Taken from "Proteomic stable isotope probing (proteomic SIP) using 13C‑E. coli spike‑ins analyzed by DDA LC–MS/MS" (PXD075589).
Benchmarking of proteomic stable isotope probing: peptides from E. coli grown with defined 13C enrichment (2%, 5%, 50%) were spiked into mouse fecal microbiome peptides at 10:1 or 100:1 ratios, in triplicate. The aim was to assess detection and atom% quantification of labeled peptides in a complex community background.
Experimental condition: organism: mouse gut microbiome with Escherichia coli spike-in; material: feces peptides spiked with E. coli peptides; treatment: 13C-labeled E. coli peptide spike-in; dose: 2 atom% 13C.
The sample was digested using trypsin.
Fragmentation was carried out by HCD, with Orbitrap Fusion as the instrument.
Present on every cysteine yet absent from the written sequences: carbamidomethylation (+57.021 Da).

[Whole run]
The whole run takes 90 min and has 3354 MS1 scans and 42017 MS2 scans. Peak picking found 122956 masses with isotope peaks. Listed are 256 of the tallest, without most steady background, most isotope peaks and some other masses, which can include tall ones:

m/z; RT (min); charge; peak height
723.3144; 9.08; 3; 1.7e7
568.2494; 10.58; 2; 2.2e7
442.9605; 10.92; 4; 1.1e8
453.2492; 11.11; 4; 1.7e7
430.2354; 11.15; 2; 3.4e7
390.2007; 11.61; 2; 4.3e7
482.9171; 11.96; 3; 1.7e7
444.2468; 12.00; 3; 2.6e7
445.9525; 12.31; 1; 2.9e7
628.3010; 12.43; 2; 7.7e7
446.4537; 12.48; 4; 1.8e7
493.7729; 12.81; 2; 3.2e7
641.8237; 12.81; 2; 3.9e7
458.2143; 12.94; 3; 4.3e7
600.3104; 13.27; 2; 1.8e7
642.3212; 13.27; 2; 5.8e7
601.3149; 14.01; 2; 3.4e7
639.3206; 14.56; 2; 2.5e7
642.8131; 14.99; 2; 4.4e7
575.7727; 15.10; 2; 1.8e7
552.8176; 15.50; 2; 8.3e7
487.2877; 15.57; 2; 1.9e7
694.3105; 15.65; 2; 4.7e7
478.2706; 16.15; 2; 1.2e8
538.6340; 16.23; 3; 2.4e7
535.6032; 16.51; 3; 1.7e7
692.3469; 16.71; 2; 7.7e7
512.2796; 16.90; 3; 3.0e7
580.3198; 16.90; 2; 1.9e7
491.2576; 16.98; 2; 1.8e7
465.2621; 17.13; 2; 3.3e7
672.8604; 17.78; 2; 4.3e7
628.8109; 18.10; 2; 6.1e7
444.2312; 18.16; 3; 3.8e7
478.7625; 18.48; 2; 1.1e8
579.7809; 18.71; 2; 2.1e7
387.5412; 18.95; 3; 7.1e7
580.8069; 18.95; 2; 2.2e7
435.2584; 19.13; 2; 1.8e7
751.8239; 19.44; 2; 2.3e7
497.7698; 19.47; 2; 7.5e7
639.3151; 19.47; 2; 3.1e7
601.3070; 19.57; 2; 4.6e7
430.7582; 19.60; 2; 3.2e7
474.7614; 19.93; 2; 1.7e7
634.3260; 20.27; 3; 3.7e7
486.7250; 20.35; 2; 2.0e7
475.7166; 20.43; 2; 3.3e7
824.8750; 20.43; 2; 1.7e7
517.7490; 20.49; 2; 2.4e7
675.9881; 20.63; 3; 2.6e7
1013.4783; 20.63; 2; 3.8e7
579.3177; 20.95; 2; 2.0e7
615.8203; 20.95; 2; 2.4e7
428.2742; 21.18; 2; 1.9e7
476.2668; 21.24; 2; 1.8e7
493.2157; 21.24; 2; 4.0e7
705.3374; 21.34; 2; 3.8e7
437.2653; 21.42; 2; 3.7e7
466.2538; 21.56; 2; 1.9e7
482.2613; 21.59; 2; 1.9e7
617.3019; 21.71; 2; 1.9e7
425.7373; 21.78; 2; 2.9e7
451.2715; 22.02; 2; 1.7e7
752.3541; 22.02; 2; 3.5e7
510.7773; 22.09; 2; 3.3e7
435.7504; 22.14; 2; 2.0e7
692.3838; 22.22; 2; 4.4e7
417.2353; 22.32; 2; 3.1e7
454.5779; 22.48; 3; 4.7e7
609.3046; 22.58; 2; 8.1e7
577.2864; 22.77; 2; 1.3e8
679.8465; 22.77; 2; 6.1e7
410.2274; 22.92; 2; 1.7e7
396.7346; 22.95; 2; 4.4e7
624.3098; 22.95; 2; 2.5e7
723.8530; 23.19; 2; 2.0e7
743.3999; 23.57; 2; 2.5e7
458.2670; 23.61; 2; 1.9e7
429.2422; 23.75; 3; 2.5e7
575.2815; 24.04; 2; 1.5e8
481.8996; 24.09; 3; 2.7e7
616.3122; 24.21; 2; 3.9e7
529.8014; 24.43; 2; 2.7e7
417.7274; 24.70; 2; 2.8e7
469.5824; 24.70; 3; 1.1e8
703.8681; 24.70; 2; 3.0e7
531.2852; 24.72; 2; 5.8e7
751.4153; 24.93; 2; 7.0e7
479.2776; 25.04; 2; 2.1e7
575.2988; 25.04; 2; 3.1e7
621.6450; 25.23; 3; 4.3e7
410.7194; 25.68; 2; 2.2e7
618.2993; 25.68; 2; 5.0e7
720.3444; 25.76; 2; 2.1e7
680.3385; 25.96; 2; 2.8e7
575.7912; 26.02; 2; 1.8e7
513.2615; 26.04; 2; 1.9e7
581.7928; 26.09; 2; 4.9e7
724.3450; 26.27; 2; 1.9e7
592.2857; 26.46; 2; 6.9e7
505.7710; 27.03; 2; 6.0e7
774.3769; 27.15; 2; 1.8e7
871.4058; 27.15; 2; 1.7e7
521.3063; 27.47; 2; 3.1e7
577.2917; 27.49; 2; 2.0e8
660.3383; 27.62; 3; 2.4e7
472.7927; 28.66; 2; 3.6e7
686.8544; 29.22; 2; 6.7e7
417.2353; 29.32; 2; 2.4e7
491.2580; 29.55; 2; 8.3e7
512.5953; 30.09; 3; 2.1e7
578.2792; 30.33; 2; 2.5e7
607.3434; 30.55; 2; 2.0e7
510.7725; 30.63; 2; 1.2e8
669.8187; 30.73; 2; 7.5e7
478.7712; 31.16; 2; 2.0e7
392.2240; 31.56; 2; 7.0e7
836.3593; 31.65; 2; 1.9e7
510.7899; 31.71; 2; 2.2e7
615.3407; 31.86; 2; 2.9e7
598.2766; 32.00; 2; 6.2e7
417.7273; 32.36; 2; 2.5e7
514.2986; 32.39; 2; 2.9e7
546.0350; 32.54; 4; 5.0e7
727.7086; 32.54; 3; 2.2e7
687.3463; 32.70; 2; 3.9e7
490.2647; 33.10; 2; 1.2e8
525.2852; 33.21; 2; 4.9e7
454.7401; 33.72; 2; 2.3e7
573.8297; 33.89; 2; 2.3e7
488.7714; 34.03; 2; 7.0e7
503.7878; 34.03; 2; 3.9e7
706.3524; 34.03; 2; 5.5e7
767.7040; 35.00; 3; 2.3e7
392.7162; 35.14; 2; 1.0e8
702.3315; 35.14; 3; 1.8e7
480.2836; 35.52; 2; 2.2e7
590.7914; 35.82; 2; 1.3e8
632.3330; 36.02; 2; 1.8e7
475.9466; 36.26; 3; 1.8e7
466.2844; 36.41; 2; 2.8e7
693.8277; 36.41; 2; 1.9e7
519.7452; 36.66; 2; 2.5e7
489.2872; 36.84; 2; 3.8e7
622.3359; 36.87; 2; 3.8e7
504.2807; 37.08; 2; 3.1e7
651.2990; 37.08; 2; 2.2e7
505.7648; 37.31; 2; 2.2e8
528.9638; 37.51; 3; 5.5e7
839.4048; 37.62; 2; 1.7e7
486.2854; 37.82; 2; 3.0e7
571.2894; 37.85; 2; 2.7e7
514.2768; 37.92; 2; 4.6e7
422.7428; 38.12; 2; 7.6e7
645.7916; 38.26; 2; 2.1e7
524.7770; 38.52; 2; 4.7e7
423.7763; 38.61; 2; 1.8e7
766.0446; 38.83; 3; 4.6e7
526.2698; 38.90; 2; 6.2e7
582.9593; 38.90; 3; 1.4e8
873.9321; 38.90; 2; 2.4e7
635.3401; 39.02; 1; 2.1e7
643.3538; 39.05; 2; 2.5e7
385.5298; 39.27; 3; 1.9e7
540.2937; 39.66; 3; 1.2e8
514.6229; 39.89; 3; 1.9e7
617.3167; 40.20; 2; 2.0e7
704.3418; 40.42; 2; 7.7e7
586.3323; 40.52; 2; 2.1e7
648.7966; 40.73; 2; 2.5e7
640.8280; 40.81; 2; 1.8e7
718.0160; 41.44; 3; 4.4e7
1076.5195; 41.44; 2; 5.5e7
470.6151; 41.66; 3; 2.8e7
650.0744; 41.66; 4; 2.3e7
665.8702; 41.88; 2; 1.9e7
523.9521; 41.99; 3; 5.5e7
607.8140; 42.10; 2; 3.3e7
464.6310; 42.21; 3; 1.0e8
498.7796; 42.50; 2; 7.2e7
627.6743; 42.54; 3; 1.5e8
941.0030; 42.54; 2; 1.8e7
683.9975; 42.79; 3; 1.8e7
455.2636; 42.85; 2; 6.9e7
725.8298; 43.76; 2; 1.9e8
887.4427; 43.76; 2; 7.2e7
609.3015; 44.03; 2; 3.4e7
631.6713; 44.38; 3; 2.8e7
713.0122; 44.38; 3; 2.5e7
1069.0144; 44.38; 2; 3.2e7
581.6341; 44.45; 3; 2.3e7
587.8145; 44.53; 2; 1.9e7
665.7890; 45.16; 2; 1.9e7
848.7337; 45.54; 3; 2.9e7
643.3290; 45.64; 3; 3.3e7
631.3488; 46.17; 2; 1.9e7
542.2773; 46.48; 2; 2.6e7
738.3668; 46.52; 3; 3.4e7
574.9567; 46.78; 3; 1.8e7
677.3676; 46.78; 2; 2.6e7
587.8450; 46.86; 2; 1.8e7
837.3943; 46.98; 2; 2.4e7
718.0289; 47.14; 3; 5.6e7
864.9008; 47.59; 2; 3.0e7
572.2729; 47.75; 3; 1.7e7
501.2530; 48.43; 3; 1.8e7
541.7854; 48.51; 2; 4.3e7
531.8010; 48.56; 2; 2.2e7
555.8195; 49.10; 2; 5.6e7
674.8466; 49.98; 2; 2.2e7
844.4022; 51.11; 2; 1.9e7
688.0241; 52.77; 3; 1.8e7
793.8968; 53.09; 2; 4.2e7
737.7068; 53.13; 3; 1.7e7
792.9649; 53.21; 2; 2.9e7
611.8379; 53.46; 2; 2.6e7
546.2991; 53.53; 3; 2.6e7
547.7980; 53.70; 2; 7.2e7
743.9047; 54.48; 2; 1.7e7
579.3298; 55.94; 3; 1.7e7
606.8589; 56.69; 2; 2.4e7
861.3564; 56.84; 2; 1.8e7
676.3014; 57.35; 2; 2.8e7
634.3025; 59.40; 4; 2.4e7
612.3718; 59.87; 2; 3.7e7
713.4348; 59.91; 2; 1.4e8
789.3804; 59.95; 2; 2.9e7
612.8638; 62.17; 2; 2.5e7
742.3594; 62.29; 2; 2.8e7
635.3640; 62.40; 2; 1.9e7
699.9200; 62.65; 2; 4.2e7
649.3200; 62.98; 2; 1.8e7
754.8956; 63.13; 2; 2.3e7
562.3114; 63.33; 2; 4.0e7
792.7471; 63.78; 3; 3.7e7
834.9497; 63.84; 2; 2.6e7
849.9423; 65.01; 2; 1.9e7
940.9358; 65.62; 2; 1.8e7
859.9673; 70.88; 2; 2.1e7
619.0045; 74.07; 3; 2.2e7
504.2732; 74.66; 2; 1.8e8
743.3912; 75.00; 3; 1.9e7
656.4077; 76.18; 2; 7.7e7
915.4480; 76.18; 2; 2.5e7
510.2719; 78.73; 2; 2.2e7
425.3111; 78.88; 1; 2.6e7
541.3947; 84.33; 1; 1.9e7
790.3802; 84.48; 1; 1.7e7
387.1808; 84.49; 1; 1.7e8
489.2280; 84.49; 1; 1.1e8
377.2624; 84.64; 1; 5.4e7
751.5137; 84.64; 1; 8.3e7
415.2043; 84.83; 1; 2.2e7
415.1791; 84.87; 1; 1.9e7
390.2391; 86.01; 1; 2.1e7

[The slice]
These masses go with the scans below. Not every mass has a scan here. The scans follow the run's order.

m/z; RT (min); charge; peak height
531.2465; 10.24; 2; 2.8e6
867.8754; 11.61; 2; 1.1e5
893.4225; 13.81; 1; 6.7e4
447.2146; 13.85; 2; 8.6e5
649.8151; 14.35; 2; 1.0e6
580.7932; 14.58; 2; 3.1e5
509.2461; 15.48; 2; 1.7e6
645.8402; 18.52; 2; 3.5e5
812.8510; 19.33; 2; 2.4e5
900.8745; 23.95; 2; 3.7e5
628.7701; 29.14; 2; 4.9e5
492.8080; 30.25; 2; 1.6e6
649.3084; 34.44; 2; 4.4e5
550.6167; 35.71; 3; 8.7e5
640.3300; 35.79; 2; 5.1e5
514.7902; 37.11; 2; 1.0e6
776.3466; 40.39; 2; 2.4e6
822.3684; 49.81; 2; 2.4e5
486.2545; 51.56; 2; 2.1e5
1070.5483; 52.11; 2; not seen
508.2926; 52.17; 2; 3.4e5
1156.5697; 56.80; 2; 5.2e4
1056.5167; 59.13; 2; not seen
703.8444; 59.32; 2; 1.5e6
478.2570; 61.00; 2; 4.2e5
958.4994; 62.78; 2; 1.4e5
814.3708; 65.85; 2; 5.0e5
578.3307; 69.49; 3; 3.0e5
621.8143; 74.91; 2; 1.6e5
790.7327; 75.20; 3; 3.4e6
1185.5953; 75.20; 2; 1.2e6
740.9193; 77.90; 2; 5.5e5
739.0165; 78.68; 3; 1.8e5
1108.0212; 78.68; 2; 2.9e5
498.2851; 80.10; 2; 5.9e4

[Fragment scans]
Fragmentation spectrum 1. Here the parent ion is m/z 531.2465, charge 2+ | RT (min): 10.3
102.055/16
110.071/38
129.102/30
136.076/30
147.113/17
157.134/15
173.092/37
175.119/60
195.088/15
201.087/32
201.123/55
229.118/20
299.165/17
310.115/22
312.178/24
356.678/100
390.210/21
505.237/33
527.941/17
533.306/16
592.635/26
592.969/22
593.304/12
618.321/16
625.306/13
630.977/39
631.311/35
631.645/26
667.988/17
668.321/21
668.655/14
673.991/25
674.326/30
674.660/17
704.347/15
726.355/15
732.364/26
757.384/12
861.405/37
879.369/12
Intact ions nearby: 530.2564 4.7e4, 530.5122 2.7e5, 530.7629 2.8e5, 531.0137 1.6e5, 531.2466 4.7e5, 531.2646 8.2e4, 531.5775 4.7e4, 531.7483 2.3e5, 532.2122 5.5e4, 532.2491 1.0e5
Peptide candidates:
1. AEENLDTNR (99%)
Explained peaks:
- y1, 175.119
- y3, 390.210
- y4, 505.237
- y5, 618.321
- y6, 732.364
- y7, 861.405
- b2, 201.087
- a2, 173.092
- immonium E, 102.055

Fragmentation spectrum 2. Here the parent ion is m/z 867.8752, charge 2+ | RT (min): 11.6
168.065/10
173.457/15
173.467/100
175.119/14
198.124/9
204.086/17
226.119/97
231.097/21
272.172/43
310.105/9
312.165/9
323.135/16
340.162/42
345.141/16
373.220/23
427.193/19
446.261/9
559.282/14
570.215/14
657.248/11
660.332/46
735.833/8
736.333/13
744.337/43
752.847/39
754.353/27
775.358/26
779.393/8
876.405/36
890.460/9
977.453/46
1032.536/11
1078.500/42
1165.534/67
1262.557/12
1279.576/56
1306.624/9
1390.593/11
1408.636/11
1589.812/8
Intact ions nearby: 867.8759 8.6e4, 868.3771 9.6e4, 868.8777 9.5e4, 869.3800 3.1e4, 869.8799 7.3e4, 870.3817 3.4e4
Peptide candidates:
1. DDPQNSTTTDTGETPR (99%)
Explained peaks:
- y1, 175.119
- y2, 272.172
- y3, 373.220
- y5, 559.282
- y6, 660.332
- y7, 775.358
- y8, 876.405
- y9, 977.453
- y10, 1078.500
- y11, 1165.534
- y12, 1279.576
- y14(2+), 752.847
- b5, 570.215
- b6, 657.248
- y12-17, 1262.557
- y14-17(2+), 744.337
- b3-18, 310.105
- int. PQ-28, 198.124
- int. PQ, 226.119
- int. ET, 231.097
- int. PQN, 340.162
- int. PQNS, 427.193

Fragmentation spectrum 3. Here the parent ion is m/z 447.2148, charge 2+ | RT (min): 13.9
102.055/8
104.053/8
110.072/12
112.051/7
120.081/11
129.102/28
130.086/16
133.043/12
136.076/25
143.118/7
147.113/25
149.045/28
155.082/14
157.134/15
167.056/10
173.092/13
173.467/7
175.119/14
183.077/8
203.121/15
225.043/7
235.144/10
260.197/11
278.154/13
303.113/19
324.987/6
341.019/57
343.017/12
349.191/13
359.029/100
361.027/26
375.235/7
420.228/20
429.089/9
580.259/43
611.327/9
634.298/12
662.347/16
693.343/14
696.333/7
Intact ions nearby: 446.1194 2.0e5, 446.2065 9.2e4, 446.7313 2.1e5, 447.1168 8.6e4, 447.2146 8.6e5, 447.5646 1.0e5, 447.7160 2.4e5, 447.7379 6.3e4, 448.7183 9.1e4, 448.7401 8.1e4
Peptide candidates:
1. AEICAAMK (99%)
Explained peaks:
- y1, 147.113
- y2, 278.154
- y3, 349.191
- y4, 420.228
- y5, 580.259
- y6, 693.343
- y1-18, 129.102
- y1-17, 130.086
- b2-18, 183.077
- a2, 173.092
- int. CAA, 303.113
- immonium E, 102.055
- immonium M, 104.053
- immonium C(cam), 133.043

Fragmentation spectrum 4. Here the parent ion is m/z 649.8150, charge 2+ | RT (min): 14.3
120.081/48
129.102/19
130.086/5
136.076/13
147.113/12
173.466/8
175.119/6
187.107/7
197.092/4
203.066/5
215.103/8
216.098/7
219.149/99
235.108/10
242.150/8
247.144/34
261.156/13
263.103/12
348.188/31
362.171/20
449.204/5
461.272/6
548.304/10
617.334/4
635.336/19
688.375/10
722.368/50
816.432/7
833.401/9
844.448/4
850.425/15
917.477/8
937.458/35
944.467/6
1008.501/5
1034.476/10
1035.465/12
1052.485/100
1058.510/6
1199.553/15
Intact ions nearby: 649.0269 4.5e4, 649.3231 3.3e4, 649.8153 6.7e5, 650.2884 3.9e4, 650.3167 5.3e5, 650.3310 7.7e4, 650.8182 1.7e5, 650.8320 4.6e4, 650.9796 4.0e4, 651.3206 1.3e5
Peptide candidates:
1. VFDSQSSSISNK (99%)
Explained peaks:
- y1, 147.113
- y2, 261.156
- y3, 348.188
- y4, 461.272
- y5, 548.304
- y6, 635.336
- y7, 722.368
- y8, 850.425
- y9, 937.458
- y10, 1052.485
- y11, 1199.553
- b2, 247.144
- b3, 362.171
- b4, 449.204
- y1-18, 129.102
- y1-17, 130.086
- y8-17, 833.401
- y10-18, 1034.476
- y10-17, 1035.465
- a2, 219.149
- int. DS, 203.066
- int. SQ, 216.098
- int. FD-28, 235.108
- int. FD, 263.103
- immonium F, 120.081

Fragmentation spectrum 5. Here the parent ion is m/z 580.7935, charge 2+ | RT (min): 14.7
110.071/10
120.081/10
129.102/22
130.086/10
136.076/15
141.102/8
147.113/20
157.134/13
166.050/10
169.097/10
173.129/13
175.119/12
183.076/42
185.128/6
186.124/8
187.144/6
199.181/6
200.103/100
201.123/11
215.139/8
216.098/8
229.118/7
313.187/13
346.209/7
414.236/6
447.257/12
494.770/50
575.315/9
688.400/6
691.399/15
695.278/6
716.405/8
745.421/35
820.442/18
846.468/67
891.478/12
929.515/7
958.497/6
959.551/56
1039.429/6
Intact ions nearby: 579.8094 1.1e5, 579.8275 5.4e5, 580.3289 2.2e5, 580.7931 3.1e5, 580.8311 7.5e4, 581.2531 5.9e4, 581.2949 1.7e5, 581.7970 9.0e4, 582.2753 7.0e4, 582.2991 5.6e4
Peptide candidates:
1. GDPAESTTAAIK (90%)
Explained peaks:
- y1, 147.113
- y7, 691.399
- y8, 820.442
- y9, 891.478
- y10(2+), 494.770
- y1-18, 129.102
- y1-17, 130.086

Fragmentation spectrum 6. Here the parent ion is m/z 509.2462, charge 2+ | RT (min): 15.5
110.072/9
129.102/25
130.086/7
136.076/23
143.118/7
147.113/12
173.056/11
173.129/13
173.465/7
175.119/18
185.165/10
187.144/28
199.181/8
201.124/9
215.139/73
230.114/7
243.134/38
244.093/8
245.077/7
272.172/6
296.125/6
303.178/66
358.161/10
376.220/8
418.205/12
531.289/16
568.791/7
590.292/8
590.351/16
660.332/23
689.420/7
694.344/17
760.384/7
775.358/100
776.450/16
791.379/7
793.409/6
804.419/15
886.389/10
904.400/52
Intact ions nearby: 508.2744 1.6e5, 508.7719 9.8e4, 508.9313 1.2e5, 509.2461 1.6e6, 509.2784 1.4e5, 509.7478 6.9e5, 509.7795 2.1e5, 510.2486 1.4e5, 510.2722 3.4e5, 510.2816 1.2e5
Peptide candidates:
1. IEDELDQR (99%)
Explained peaks:
- y1, 175.119
- y2, 303.178
- y3, 418.205
- y4, 531.289
- y5, 660.332
- y6, 775.358
- y7, 904.400
- b2, 243.134
- b3, 358.161
- y7-18, 886.389
- a2, 215.139
- int. DQ, 244.093
- int. ED, 245.077

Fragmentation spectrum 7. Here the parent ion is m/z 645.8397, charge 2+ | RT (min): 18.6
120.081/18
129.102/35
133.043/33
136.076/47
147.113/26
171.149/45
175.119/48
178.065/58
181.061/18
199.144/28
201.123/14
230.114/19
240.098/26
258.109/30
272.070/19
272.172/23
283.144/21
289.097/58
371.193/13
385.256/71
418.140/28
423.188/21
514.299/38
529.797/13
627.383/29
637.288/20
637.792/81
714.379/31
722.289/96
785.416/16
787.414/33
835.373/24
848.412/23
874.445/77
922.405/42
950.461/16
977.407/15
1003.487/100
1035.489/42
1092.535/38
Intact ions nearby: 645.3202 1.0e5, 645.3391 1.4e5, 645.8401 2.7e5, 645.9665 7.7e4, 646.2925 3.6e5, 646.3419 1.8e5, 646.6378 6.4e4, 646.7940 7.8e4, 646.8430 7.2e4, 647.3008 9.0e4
Peptide candidates:
1. VVAATDGVMAQTK (55%)
2. anything else (45%)
Explained peaks:
- y1, 147.113
- y9, 950.461
- y11, 1092.535
- b2, 199.144
- y1-18, 129.102
- y10-18, 1003.487
- a2, 171.149

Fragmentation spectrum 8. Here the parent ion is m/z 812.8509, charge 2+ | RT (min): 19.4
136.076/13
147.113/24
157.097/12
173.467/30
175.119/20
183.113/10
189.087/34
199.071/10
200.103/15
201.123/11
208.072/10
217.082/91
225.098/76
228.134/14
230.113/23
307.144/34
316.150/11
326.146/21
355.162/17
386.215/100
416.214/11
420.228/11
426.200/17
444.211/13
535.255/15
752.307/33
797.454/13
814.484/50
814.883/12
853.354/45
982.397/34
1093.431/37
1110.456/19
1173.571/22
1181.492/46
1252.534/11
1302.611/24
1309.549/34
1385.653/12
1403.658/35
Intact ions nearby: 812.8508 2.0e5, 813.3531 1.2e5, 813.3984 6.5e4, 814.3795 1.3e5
Peptide candidates:
1. SEVGAAQETGCDLCK (99%)
Explained peaks:
- y1, 147.113
- y2, 307.144
- y3, 420.228
- y4, 535.255
- y6, 752.307
- y7, 853.354
- y8, 982.397
- y9, 1110.456
- y10, 1181.492
- y11, 1252.534
- y12, 1309.549
- b2, 217.082
- b3, 316.150
- b5, 444.211
- y9-17, 1093.431
- b2-18, 199.071
- b4-18, 355.162
- b5-18, 426.200
- a2, 189.087
- a5, 416.214
- int. VG, 157.097
- int. AQ, 200.103
- int. VGA, 228.134

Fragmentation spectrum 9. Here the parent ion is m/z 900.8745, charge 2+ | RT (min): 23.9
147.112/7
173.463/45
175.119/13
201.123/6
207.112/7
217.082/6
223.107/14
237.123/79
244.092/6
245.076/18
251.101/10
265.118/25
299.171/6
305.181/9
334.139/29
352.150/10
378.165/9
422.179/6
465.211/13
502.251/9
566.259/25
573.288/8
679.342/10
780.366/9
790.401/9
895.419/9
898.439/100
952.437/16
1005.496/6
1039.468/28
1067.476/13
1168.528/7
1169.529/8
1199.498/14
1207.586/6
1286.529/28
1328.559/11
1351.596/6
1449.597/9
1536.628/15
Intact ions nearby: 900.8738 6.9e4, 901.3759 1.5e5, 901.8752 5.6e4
Peptide candidates:
1. TYSYSCSGSEITCSAK (99%)
Explained peaks:
- y1, 147.112
- y3, 305.181
- y4, 465.211
- y5, 566.259
- y6, 679.342
- y8, 895.419
- y9, 952.437
- y10, 1039.468
- y11, 1199.498
- y12, 1286.529
- y13, 1449.597
- y14, 1536.628
- b2, 265.118
- b3, 352.150
- y2-17, 201.123
- b3-18, 334.139
- a2, 237.123
- int. SE, 217.082
- int. YS-28, 223.107
- int. YS, 251.101

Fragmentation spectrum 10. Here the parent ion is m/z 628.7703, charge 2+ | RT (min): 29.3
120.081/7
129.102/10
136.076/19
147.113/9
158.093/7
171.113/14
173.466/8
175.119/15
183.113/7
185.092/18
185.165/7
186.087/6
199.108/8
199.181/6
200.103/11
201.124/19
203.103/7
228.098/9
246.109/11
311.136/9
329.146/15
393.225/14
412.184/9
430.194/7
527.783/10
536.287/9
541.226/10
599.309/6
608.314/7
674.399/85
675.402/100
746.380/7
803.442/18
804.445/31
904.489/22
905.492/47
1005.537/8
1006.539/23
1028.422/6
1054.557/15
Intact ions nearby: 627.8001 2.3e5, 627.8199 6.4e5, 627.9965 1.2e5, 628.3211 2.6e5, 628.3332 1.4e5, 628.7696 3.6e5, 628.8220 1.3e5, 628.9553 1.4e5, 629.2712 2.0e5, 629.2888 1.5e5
Peptide candidates:
1. EVGYM[Oxidation]YGMYK (30%)
2. EVGYMYGM[Oxidation]YK (20%)
3. anything else (50%)
The doubt is over which residue is modified.
Explained peaks (best match):
- y1, 147.113
- y8, 1028.422
- y1-18, 129.102
- a2, 201.124
- immonium Y, 136.076

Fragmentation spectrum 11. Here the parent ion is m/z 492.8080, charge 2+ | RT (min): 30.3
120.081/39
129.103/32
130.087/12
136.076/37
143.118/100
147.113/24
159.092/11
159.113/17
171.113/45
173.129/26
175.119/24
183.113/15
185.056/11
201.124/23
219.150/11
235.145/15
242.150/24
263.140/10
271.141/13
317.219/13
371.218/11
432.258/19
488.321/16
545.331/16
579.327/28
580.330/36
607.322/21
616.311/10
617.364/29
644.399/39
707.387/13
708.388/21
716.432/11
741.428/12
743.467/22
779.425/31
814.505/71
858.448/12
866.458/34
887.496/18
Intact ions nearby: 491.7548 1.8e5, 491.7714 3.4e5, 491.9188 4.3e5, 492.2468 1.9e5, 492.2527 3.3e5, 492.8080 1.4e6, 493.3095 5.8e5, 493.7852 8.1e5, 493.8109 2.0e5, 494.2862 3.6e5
Peptide candidates:
1. AVAVVVEGIK (99%)
Explained peaks:
- y1, 147.113
- y3, 317.219
- y5, 545.331
- y6, 644.399
- y7, 743.467
- y8, 814.505
- b2, 171.113
- b3, 242.150
- y1-18, 129.103
- y1-17, 130.087
- a2, 143.118

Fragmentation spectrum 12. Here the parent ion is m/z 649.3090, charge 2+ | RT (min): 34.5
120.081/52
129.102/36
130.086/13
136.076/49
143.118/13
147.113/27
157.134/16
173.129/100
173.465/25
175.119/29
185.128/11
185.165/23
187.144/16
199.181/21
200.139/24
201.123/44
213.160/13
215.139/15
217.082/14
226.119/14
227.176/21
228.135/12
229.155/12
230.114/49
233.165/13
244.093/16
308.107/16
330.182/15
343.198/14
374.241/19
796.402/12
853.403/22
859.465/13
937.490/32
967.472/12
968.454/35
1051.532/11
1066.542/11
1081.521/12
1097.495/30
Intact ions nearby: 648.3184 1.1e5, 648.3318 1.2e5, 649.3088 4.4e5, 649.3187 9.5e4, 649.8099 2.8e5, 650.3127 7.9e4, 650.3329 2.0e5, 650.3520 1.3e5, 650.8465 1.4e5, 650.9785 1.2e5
Peptide candidates:
1. SLEGDCYVNLK (99%)
Explained peaks:
- y1, 147.113
- y3, 374.241
- y6, 796.402
- y8, 968.454
- y9, 1097.495
- b2, 201.123
- y1-18, 129.102
- y1-17, 130.086
- a2, 173.129
- immonium Y, 136.076

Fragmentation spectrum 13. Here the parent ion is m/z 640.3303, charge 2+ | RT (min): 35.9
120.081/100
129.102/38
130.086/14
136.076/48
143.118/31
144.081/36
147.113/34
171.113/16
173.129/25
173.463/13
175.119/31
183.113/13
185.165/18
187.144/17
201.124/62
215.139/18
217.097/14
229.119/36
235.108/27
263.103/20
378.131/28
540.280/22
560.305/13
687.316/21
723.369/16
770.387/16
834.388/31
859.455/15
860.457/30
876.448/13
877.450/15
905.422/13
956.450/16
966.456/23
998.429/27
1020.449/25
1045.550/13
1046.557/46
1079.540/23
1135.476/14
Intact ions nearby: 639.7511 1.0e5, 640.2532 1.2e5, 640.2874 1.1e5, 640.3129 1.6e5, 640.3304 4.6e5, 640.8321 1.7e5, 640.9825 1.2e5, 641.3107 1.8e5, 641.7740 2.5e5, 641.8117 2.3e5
Peptide candidates:
1. VTLDQYGGELGK (99%)
Explained peaks:
- y1, 147.113
- y6, 560.305
- y7, 723.369
- y9, 966.456
- y10, 1079.540
- b2, 201.124
- y1-18, 129.102
- y1-17, 130.086
- b2-18, 183.113
- a2, 173.129
- immonium Y, 136.076

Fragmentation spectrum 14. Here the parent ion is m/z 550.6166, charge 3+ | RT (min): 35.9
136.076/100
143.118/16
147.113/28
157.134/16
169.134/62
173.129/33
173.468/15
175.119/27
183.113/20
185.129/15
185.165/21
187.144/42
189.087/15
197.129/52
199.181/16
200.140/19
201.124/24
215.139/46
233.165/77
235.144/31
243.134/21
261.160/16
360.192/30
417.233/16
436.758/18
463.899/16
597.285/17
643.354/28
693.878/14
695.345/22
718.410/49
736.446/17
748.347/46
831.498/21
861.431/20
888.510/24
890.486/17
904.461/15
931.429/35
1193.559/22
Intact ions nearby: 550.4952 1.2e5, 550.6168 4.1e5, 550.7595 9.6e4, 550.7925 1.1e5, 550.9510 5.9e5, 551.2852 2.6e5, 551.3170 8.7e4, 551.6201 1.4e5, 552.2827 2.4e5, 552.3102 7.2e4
Peptide candidates:
1. FIPVYVTENM[Oxidation]VGHK (90%)
Explained peaks:
- y1, 147.113
- y8, 931.429
- y10, 1193.559
- y10(2+), 597.285
- y12(2+), 695.345
- y12(3+), 463.899
- b2, 261.160
- a2, 233.165
- int. PVY, 360.192
- immonium Y, 136.076

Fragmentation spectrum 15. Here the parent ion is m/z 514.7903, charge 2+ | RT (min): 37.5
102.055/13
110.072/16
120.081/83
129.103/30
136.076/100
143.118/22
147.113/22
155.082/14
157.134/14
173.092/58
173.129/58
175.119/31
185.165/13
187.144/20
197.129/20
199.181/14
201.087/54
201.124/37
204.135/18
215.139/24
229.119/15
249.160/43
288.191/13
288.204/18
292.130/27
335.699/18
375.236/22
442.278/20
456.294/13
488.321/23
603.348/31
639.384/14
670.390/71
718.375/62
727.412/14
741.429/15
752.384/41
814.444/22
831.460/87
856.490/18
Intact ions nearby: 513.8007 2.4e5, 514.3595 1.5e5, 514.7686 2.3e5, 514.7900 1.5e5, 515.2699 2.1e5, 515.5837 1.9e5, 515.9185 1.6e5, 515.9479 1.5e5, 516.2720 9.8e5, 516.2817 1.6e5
Peptide candidates:
1. ITSPLNDLR (90%)
Explained peaks:
- y1, 175.119
- y2, 288.204
- y6, 727.412
- y7, 814.444
- b2, 215.139
- b2-18, 197.129
- a2, 187.144

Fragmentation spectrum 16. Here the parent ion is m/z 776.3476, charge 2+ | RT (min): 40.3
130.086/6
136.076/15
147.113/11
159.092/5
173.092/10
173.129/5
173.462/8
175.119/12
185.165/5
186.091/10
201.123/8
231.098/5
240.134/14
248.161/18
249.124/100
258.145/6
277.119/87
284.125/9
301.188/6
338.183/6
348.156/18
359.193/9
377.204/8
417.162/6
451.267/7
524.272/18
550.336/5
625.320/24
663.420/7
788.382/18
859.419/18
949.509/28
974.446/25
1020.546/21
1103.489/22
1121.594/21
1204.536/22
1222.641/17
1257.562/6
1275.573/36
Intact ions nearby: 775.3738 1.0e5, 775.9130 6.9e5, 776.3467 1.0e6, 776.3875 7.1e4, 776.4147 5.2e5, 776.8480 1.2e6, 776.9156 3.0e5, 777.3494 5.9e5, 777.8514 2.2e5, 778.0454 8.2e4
Peptide candidates:
1. FEATEDAYTFETK (99%)
Explained peaks:
- y1, 147.113
- y2, 248.161
- y3, 377.204
- y4, 524.272
- y5, 625.320
- y6, 788.382
- y7, 859.419
- y8, 974.446
- y9, 1103.489
- y10, 1204.536
- y11, 1275.573
- b2, 277.119
- b3, 348.156
- y1-17, 130.086
- y3-18, 359.193
- y11-18, 1257.562
- a2, 249.124
- int. AT, 173.092
- int. TE, 231.098
- int. ATED, 417.162
- immonium Y, 136.076

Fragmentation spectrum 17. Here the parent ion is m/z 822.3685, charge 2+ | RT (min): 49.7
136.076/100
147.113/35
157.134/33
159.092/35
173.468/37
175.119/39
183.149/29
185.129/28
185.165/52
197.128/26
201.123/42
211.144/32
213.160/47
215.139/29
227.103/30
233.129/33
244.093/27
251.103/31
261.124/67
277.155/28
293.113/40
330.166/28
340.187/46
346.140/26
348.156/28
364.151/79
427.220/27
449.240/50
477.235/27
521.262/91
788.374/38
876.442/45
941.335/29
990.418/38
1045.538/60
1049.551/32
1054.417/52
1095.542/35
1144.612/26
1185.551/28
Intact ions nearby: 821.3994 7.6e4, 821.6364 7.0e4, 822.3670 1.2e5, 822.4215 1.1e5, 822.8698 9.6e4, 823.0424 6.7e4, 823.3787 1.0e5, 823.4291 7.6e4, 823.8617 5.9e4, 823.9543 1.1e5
Peptide candidates:
1. FTDLLLEM[Oxidation]DENCK (90%)
Explained peaks:
- y1, 147.113
- y7, 941.335
- y8, 1054.417
- b3, 364.151
- b4, 477.235
- y8-64, 990.418
- b3-18, 346.140
- a4, 449.240

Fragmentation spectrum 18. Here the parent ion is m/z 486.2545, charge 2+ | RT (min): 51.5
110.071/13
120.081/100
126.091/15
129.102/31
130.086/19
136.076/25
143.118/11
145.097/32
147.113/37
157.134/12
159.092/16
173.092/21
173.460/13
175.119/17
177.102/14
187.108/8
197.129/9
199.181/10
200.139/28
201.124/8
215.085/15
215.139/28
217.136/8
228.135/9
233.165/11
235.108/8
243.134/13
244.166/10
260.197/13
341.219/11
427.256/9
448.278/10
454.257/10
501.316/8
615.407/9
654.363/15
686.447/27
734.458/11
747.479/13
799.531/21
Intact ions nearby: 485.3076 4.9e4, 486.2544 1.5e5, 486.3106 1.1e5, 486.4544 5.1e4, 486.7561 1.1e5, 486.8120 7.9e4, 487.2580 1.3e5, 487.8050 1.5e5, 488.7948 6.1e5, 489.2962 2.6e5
Peptide candidates:
1. M[Oxidation]GLFNFVK (90%)
Explained peaks:
- y1, 147.113
- y5, 654.363
- y1-18, 129.102
- y1-17, 130.086
- prec-64(2+), 454.257
- immonium F, 120.081

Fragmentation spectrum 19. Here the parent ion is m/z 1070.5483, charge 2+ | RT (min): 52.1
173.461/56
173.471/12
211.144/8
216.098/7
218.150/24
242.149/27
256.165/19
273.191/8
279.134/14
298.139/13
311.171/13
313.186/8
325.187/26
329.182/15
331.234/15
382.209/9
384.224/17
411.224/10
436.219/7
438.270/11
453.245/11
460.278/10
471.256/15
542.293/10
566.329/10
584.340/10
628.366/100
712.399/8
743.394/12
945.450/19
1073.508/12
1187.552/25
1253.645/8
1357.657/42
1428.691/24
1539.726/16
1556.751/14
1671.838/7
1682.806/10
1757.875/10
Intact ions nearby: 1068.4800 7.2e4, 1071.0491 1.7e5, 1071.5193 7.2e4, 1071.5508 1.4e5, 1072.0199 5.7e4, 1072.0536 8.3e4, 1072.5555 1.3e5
Peptide candidates:
1. AALQSLQAGLNQSDDPAEIAK (99%)
Explained peaks:
- y2, 218.150
- y3, 331.234
- y4, 460.278
- y6, 628.366
- y7, 743.394
- y9, 945.450
- y10, 1073.508
- y11, 1187.552
- y13, 1357.657
- y14, 1428.691
- y15, 1556.751
- b3, 256.165
- b4, 384.224
- b5, 471.256
- b6, 584.340
- b7, 712.399
- y15-17, 1539.726
- b5-18, 453.245
- b6-18, 566.329
- int. QS, 216.098
- int. LQ, 242.149
- int. PAE, 298.139
- int. LQS-18, 311.171
- int. ALQ, 313.186
- int. LQS, 329.182
- int. PAEI, 411.224

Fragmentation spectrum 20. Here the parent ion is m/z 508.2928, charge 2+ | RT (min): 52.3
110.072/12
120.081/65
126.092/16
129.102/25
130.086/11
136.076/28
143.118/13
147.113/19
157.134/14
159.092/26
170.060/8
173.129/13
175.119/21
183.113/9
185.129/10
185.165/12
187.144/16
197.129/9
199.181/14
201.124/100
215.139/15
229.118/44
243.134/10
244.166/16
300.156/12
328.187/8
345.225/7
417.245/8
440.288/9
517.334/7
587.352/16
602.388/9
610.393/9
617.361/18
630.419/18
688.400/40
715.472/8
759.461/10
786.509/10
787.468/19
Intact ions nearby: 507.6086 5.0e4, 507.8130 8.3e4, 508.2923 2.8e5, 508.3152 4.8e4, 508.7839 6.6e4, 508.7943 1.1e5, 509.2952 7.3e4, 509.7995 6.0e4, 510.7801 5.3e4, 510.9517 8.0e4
Peptide candidates:
1. DLVATVLER (99%)
Explained peaks:
- y1, 175.119
- y3, 417.245
- y5, 617.361
- y6, 688.400
- y7, 787.468
- b2, 229.118
- b3, 328.187
- a2, 201.124

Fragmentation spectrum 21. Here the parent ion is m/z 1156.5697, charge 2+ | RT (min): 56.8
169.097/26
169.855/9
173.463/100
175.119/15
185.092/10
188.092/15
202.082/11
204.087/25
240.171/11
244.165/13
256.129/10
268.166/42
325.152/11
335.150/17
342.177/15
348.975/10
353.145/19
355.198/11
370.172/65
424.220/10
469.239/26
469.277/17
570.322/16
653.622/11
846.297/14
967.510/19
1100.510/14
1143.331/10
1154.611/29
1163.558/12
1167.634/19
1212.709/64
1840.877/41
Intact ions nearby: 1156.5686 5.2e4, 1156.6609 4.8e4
Peptide candidates: unassigned

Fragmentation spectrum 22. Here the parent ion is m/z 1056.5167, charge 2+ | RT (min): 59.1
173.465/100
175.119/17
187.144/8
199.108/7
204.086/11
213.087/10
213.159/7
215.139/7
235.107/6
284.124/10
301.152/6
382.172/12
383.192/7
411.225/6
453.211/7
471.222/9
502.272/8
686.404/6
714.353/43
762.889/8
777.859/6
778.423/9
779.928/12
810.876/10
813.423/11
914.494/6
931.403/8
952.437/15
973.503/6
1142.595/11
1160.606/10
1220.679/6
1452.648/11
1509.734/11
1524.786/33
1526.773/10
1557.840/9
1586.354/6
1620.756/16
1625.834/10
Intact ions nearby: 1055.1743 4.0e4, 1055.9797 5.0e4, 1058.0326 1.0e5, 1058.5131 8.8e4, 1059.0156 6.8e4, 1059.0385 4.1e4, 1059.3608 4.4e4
Peptide candidates:
1. TLATSEGYESFIVPDNVGGR (90%)
Explained peaks:
- y1, 175.119
- y5, 502.272
- y7, 714.353
- y8, 813.423
- y11, 1160.606
- y14, 1509.734
- b2, 215.139
- y11-18, 1142.595
- y15-18, 1620.756
- a2, 187.144

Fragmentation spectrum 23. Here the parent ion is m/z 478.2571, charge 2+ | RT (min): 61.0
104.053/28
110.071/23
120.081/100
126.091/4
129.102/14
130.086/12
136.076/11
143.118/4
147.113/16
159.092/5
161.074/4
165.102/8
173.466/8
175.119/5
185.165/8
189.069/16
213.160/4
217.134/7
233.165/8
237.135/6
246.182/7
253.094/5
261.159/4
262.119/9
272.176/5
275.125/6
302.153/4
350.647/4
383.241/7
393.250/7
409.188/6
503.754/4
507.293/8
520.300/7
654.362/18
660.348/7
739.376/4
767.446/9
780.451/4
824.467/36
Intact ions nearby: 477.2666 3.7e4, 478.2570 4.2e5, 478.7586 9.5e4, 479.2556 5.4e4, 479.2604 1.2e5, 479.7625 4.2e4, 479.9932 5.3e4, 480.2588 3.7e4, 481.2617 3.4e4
Peptide candidates:
1. MGLFNFVK (99%)
Explained peaks:
- y1, 147.113
- y2, 246.182
- y3, 393.250
- y4, 507.293
- y5, 654.362
- y6, 767.446
- y7, 824.467
- b2, 189.069
- b3, 302.153
- y1-18, 129.102
- y1-17, 130.086
- a2, 161.074
- int. LF-28, 233.165
- int. LF, 261.159
- int. FN, 262.119
- int. FNF, 409.188
- immonium M, 104.053
- immonium F, 120.081

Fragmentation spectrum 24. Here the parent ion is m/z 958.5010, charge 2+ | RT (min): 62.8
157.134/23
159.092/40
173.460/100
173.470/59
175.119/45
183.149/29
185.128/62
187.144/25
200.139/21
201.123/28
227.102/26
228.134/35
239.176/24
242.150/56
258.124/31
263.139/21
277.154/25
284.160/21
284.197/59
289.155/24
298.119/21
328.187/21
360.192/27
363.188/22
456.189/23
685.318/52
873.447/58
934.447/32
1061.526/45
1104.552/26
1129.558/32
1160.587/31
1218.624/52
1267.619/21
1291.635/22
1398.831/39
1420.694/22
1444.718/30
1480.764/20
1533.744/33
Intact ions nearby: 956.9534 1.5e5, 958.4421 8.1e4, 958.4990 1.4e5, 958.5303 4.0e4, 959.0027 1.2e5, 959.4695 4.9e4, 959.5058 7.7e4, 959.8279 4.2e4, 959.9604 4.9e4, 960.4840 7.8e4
Peptide candidates:
1. LAVVNGAMVSTPHYSSGLL (90%)
Explained peaks:
- y8, 873.447
- y10, 1061.526
- y11, 1160.587
- y12, 1291.635
- y15, 1533.744
- b2, 185.128
- b3, 284.197
- a2, 157.134

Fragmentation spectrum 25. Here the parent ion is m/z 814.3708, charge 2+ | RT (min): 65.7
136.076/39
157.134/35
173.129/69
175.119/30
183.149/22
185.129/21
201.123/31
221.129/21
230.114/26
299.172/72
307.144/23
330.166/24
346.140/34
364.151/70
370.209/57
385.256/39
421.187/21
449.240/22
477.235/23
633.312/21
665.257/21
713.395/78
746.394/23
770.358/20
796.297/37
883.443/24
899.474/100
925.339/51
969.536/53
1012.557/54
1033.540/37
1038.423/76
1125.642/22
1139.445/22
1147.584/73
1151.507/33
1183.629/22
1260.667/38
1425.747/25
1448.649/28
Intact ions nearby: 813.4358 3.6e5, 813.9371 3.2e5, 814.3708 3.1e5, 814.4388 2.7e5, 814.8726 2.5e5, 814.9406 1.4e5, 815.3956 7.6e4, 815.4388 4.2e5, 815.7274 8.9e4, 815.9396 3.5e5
Relative to scan 17, this peptide measures about 16.00 Da lighter. Shared peaks include scan 17's b3 and b4. Moved by the same mass: scan 17's y7 to 925.339, y8 to 1038.423.
Peptide candidates:
1. FTDLLLEMDENCK (99%)
Explained peaks:
- y2, 307.144
- y3, 421.187
- y5, 665.257
- y6, 796.297
- y7, 925.339
- y8, 1038.423
- y9, 1151.507
- b3, 364.151
- b4, 477.235
- b3-18, 346.140
- a2, 221.129
- a4, 449.240
- int. TDL, 330.166

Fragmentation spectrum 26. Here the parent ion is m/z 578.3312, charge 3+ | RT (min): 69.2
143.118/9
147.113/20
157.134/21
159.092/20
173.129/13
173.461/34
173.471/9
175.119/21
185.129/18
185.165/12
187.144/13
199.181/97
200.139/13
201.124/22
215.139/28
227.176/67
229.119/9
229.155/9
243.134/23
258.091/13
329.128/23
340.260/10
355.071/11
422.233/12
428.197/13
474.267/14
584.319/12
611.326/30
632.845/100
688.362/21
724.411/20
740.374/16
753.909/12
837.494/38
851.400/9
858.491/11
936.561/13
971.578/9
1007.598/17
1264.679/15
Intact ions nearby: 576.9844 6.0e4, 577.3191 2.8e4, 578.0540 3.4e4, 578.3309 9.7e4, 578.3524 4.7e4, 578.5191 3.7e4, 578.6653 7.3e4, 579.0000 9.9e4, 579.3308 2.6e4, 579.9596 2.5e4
Peptide candidates:
1. ILIEPCAVLIHAVER (99%)
Explained peaks:
- y1, 175.119
- y4, 474.267
- y5, 611.326
- y6, 724.411
- y7, 837.494
- y8, 936.561
- y9, 1007.598
- y10(2+), 584.319
- y11, 1264.679
- y11(2+), 632.845
- y13(2+), 753.909
- b2, 227.176
- b3, 340.260
- y12-18(2+), 688.362
- a2, 199.181
- int. VE-28, 201.124
- int. IE-28, 215.139
- int. VE, 229.119
- int. IE, 243.134
- int. PC, 258.091
- int. PCA, 329.128
- int. PCAV, 428.197

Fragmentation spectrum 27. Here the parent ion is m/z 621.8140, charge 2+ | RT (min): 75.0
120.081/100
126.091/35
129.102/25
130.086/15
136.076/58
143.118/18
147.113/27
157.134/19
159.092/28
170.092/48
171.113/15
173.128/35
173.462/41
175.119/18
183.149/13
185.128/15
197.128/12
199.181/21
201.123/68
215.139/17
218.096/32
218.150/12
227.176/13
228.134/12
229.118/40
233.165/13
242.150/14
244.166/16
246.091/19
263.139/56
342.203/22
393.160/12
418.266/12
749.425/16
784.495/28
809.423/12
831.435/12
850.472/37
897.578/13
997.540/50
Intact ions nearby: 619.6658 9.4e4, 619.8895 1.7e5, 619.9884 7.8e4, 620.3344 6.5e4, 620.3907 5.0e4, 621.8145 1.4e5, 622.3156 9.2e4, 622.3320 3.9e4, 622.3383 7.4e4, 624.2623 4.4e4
Peptide candidates:
1. NMFTSMLSLAK (99%)
Explained peaks:
- y1, 147.113
- y2, 218.150
- y4, 418.266
- y7, 749.425
- y8, 850.472
- y9, 997.540
- b2, 246.091
- b3, 393.160
- y1-18, 129.102
- y1-17, 130.086
- y2-17, 201.123
- a2, 218.096
- immonium F, 120.081

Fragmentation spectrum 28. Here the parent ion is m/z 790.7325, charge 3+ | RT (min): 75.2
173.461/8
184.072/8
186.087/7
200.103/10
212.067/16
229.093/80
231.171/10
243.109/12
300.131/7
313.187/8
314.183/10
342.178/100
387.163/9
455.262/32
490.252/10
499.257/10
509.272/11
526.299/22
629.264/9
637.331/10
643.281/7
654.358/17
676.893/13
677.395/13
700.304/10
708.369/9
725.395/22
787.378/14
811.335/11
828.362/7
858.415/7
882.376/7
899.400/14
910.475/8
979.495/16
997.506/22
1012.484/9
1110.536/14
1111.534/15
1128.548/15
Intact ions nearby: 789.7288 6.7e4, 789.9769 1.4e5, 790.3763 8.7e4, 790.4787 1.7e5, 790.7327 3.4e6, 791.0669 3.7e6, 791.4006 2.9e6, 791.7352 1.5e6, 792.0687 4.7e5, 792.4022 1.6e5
Peptide candidates:
1. NNILAQAGQSMLAQANQSNQGVL (90%)
Explained peaks:
- y2, 231.171
- b2, 229.093
- b3, 342.178
- b4, 455.262
- b5, 526.299
- b6, 654.358
- b7, 725.395
- b9, 910.475
- b10, 997.506
- b11, 1128.548
- b2-17, 212.067
- b5-17, 509.272
- b6-17, 637.331
- b7-17, 708.369
- b10-18, 979.495
- b11-18, 1110.536
- a3, 314.183
- int. GQ, 186.087
- int. AQ, 200.103
- int. NQ, 243.109
- int. NQG, 300.131
- int. LAQ, 313.187
- int. SNQG, 387.163
- b11-18 M+1, 1111.534

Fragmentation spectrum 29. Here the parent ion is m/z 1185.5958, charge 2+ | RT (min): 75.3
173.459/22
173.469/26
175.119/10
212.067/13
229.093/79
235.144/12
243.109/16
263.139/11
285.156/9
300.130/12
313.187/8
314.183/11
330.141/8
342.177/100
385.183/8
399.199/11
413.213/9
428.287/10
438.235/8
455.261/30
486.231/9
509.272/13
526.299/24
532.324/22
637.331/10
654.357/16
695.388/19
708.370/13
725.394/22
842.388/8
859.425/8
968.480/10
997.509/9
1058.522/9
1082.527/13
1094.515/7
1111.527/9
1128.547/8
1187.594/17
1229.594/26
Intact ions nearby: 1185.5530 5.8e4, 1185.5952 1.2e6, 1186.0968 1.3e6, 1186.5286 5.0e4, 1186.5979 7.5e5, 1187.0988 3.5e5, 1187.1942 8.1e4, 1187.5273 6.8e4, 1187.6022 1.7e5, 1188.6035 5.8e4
The same neutral mass as scan 28, in a different charge state and at about the same time. The peaks in common include that scan's b2, b3, b4, b5, b6, b7, b10 and b11.
Peptide candidates:
1. NNILAQAGQSMLAQANQSNQGVL (90%)
Explained peaks:
- y8, 859.425
- y10, 1058.522
- b2, 229.093
- b3, 342.177
- b4, 455.261
- b5, 526.299
- b6, 654.357
- b7, 725.394
- b10, 997.509
- b11, 1128.547
- b2-17, 212.067
- b4-17, 438.235
- b5-17, 509.272
- b6-17, 637.331
- b7-17, 708.370
- b11-17, 1111.527
- a3, 314.183
- int. NQ, 243.109
- int. QGV, 285.156
- int. NQG, 300.130
- int. LAQ, 313.187
- int. NQS, 330.141
- int. QAGQ, 385.183
- int. NQGV, 399.199

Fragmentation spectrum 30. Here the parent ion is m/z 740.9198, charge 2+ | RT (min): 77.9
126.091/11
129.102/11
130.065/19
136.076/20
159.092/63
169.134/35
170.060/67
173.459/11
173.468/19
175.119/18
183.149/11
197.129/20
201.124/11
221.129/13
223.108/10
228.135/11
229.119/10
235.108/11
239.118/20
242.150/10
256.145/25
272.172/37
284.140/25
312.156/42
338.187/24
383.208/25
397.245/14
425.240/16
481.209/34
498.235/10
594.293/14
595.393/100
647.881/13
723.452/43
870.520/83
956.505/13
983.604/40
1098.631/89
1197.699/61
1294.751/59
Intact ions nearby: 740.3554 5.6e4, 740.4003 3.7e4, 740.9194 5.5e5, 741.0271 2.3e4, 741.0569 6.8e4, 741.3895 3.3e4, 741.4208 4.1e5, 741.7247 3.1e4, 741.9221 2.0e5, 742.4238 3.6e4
Peptide candidates:
1. WPVDLFQPLLPR (99%)
Explained peaks:
- y1, 175.119
- y2, 272.172
- y5, 595.393
- y6, 723.452
- y7, 870.520
- y8, 983.604
- y9, 1098.631
- y10, 1197.699
- y11, 1294.751
- y11(2+), 647.881
- b2, 284.140
- b3, 383.208
- b4, 498.235
- a2, 256.145
- int. PV-28, 169.134
- int. PV, 197.129
- int. DL-28, 201.124
- int. DL, 229.119
- int. PVD, 312.156
- int. PVDL, 425.240
- immonium W, 159.092

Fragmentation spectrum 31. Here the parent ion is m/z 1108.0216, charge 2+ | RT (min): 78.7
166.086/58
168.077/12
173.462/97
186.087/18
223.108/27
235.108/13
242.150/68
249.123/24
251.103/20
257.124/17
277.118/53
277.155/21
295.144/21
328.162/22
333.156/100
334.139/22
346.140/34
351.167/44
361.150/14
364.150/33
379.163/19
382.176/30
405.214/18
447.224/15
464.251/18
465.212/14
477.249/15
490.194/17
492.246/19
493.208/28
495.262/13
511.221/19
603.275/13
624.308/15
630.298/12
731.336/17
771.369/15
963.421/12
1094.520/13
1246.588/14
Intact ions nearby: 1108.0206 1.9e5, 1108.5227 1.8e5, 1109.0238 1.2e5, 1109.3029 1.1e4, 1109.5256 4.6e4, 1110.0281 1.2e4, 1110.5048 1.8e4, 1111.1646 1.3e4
Peptide candidates:
1. FESFFLSSTQAQQSYLQGF (90%)
Explained peaks:
- y1, 166.086
- y2, 223.108
- y3, 351.167
- y4, 464.251
- b2, 277.118
- b3, 364.150
- b4, 511.221
- b6, 771.369
- y3-18, 333.156
- y3-17, 334.139
- y4-17, 447.224
- b3-18, 346.140
- b4-18, 493.208
- a2, 249.123
- int. QAQ, 328.162
- int. QSY-18, 361.150
- int. QSY, 379.163
- int. SFF, 382.176
- int. YLQ, 405.214
- int. QSYL, 492.246
- int. SFFL, 495.262

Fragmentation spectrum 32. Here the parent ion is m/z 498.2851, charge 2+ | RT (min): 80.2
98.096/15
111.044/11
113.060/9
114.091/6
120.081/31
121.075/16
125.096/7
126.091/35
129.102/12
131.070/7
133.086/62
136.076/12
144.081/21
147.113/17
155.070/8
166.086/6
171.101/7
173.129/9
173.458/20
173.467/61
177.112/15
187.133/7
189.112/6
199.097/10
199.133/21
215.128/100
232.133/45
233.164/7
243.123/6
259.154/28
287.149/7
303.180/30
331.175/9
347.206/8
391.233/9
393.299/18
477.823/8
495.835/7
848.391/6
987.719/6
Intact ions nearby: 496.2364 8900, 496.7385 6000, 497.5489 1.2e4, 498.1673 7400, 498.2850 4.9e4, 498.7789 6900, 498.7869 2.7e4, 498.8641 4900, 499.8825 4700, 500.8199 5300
Peptide candidates: unassigned

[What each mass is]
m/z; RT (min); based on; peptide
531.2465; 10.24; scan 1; AEENLDTNR
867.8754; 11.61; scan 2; DDPQNSTTTDTGETPR
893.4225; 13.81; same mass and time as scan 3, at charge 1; AEICAAMK
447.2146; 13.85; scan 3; AEICAAMK
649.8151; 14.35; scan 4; VFDSQSSSISNK
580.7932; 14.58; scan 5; GDPAESTTAAIK
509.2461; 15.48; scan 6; IEDELDQR
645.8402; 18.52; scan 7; VVAATDGVMAQTK (uncertain)
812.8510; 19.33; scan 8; SEVGAAQETGCDLCK
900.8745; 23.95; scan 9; TYSYSCSGSEITCSAK
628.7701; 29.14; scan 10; EVGYM[Oxidation]YGMYK (only a guess)
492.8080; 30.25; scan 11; AVAVVVEGIK
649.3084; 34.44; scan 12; SLEGDCYVNLK
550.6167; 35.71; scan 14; FIPVYVTENM[Oxidation]VGHK
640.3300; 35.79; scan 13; VTLDQYGGELGK
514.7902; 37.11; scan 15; ITSPLNDLR
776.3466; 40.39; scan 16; FEATEDAYTFETK
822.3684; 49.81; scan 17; FTDLLLEM[Oxidation]DENCK
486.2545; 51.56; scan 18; M[Oxidation]GLFNFVK
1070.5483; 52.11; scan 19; AALQSLQAGLNQSDDPAEIAK
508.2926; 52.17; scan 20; DLVATVLER
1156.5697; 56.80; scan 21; not assigned
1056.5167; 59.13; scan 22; TLATSEGYESFIVPDNVGGR
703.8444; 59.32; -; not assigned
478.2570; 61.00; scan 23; MGLFNFVK
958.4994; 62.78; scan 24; LAVVNGAMVSTPHYSSGLL
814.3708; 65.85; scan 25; FTDLLLEMDENCK
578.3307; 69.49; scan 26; ILIEPCAVLIHAVER
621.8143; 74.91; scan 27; NMFTSMLSLAK
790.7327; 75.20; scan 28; NNILAQAGQSMLAQANQSNQGVL
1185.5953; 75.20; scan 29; NNILAQAGQSMLAQANQSNQGVL
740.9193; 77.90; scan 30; WPVDLFQPLLPR
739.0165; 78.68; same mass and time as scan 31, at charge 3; FESFFLSSTQAQQSYLQGF
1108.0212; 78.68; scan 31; FESFFLSSTQAQQSYLQGF
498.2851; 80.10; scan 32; not assigned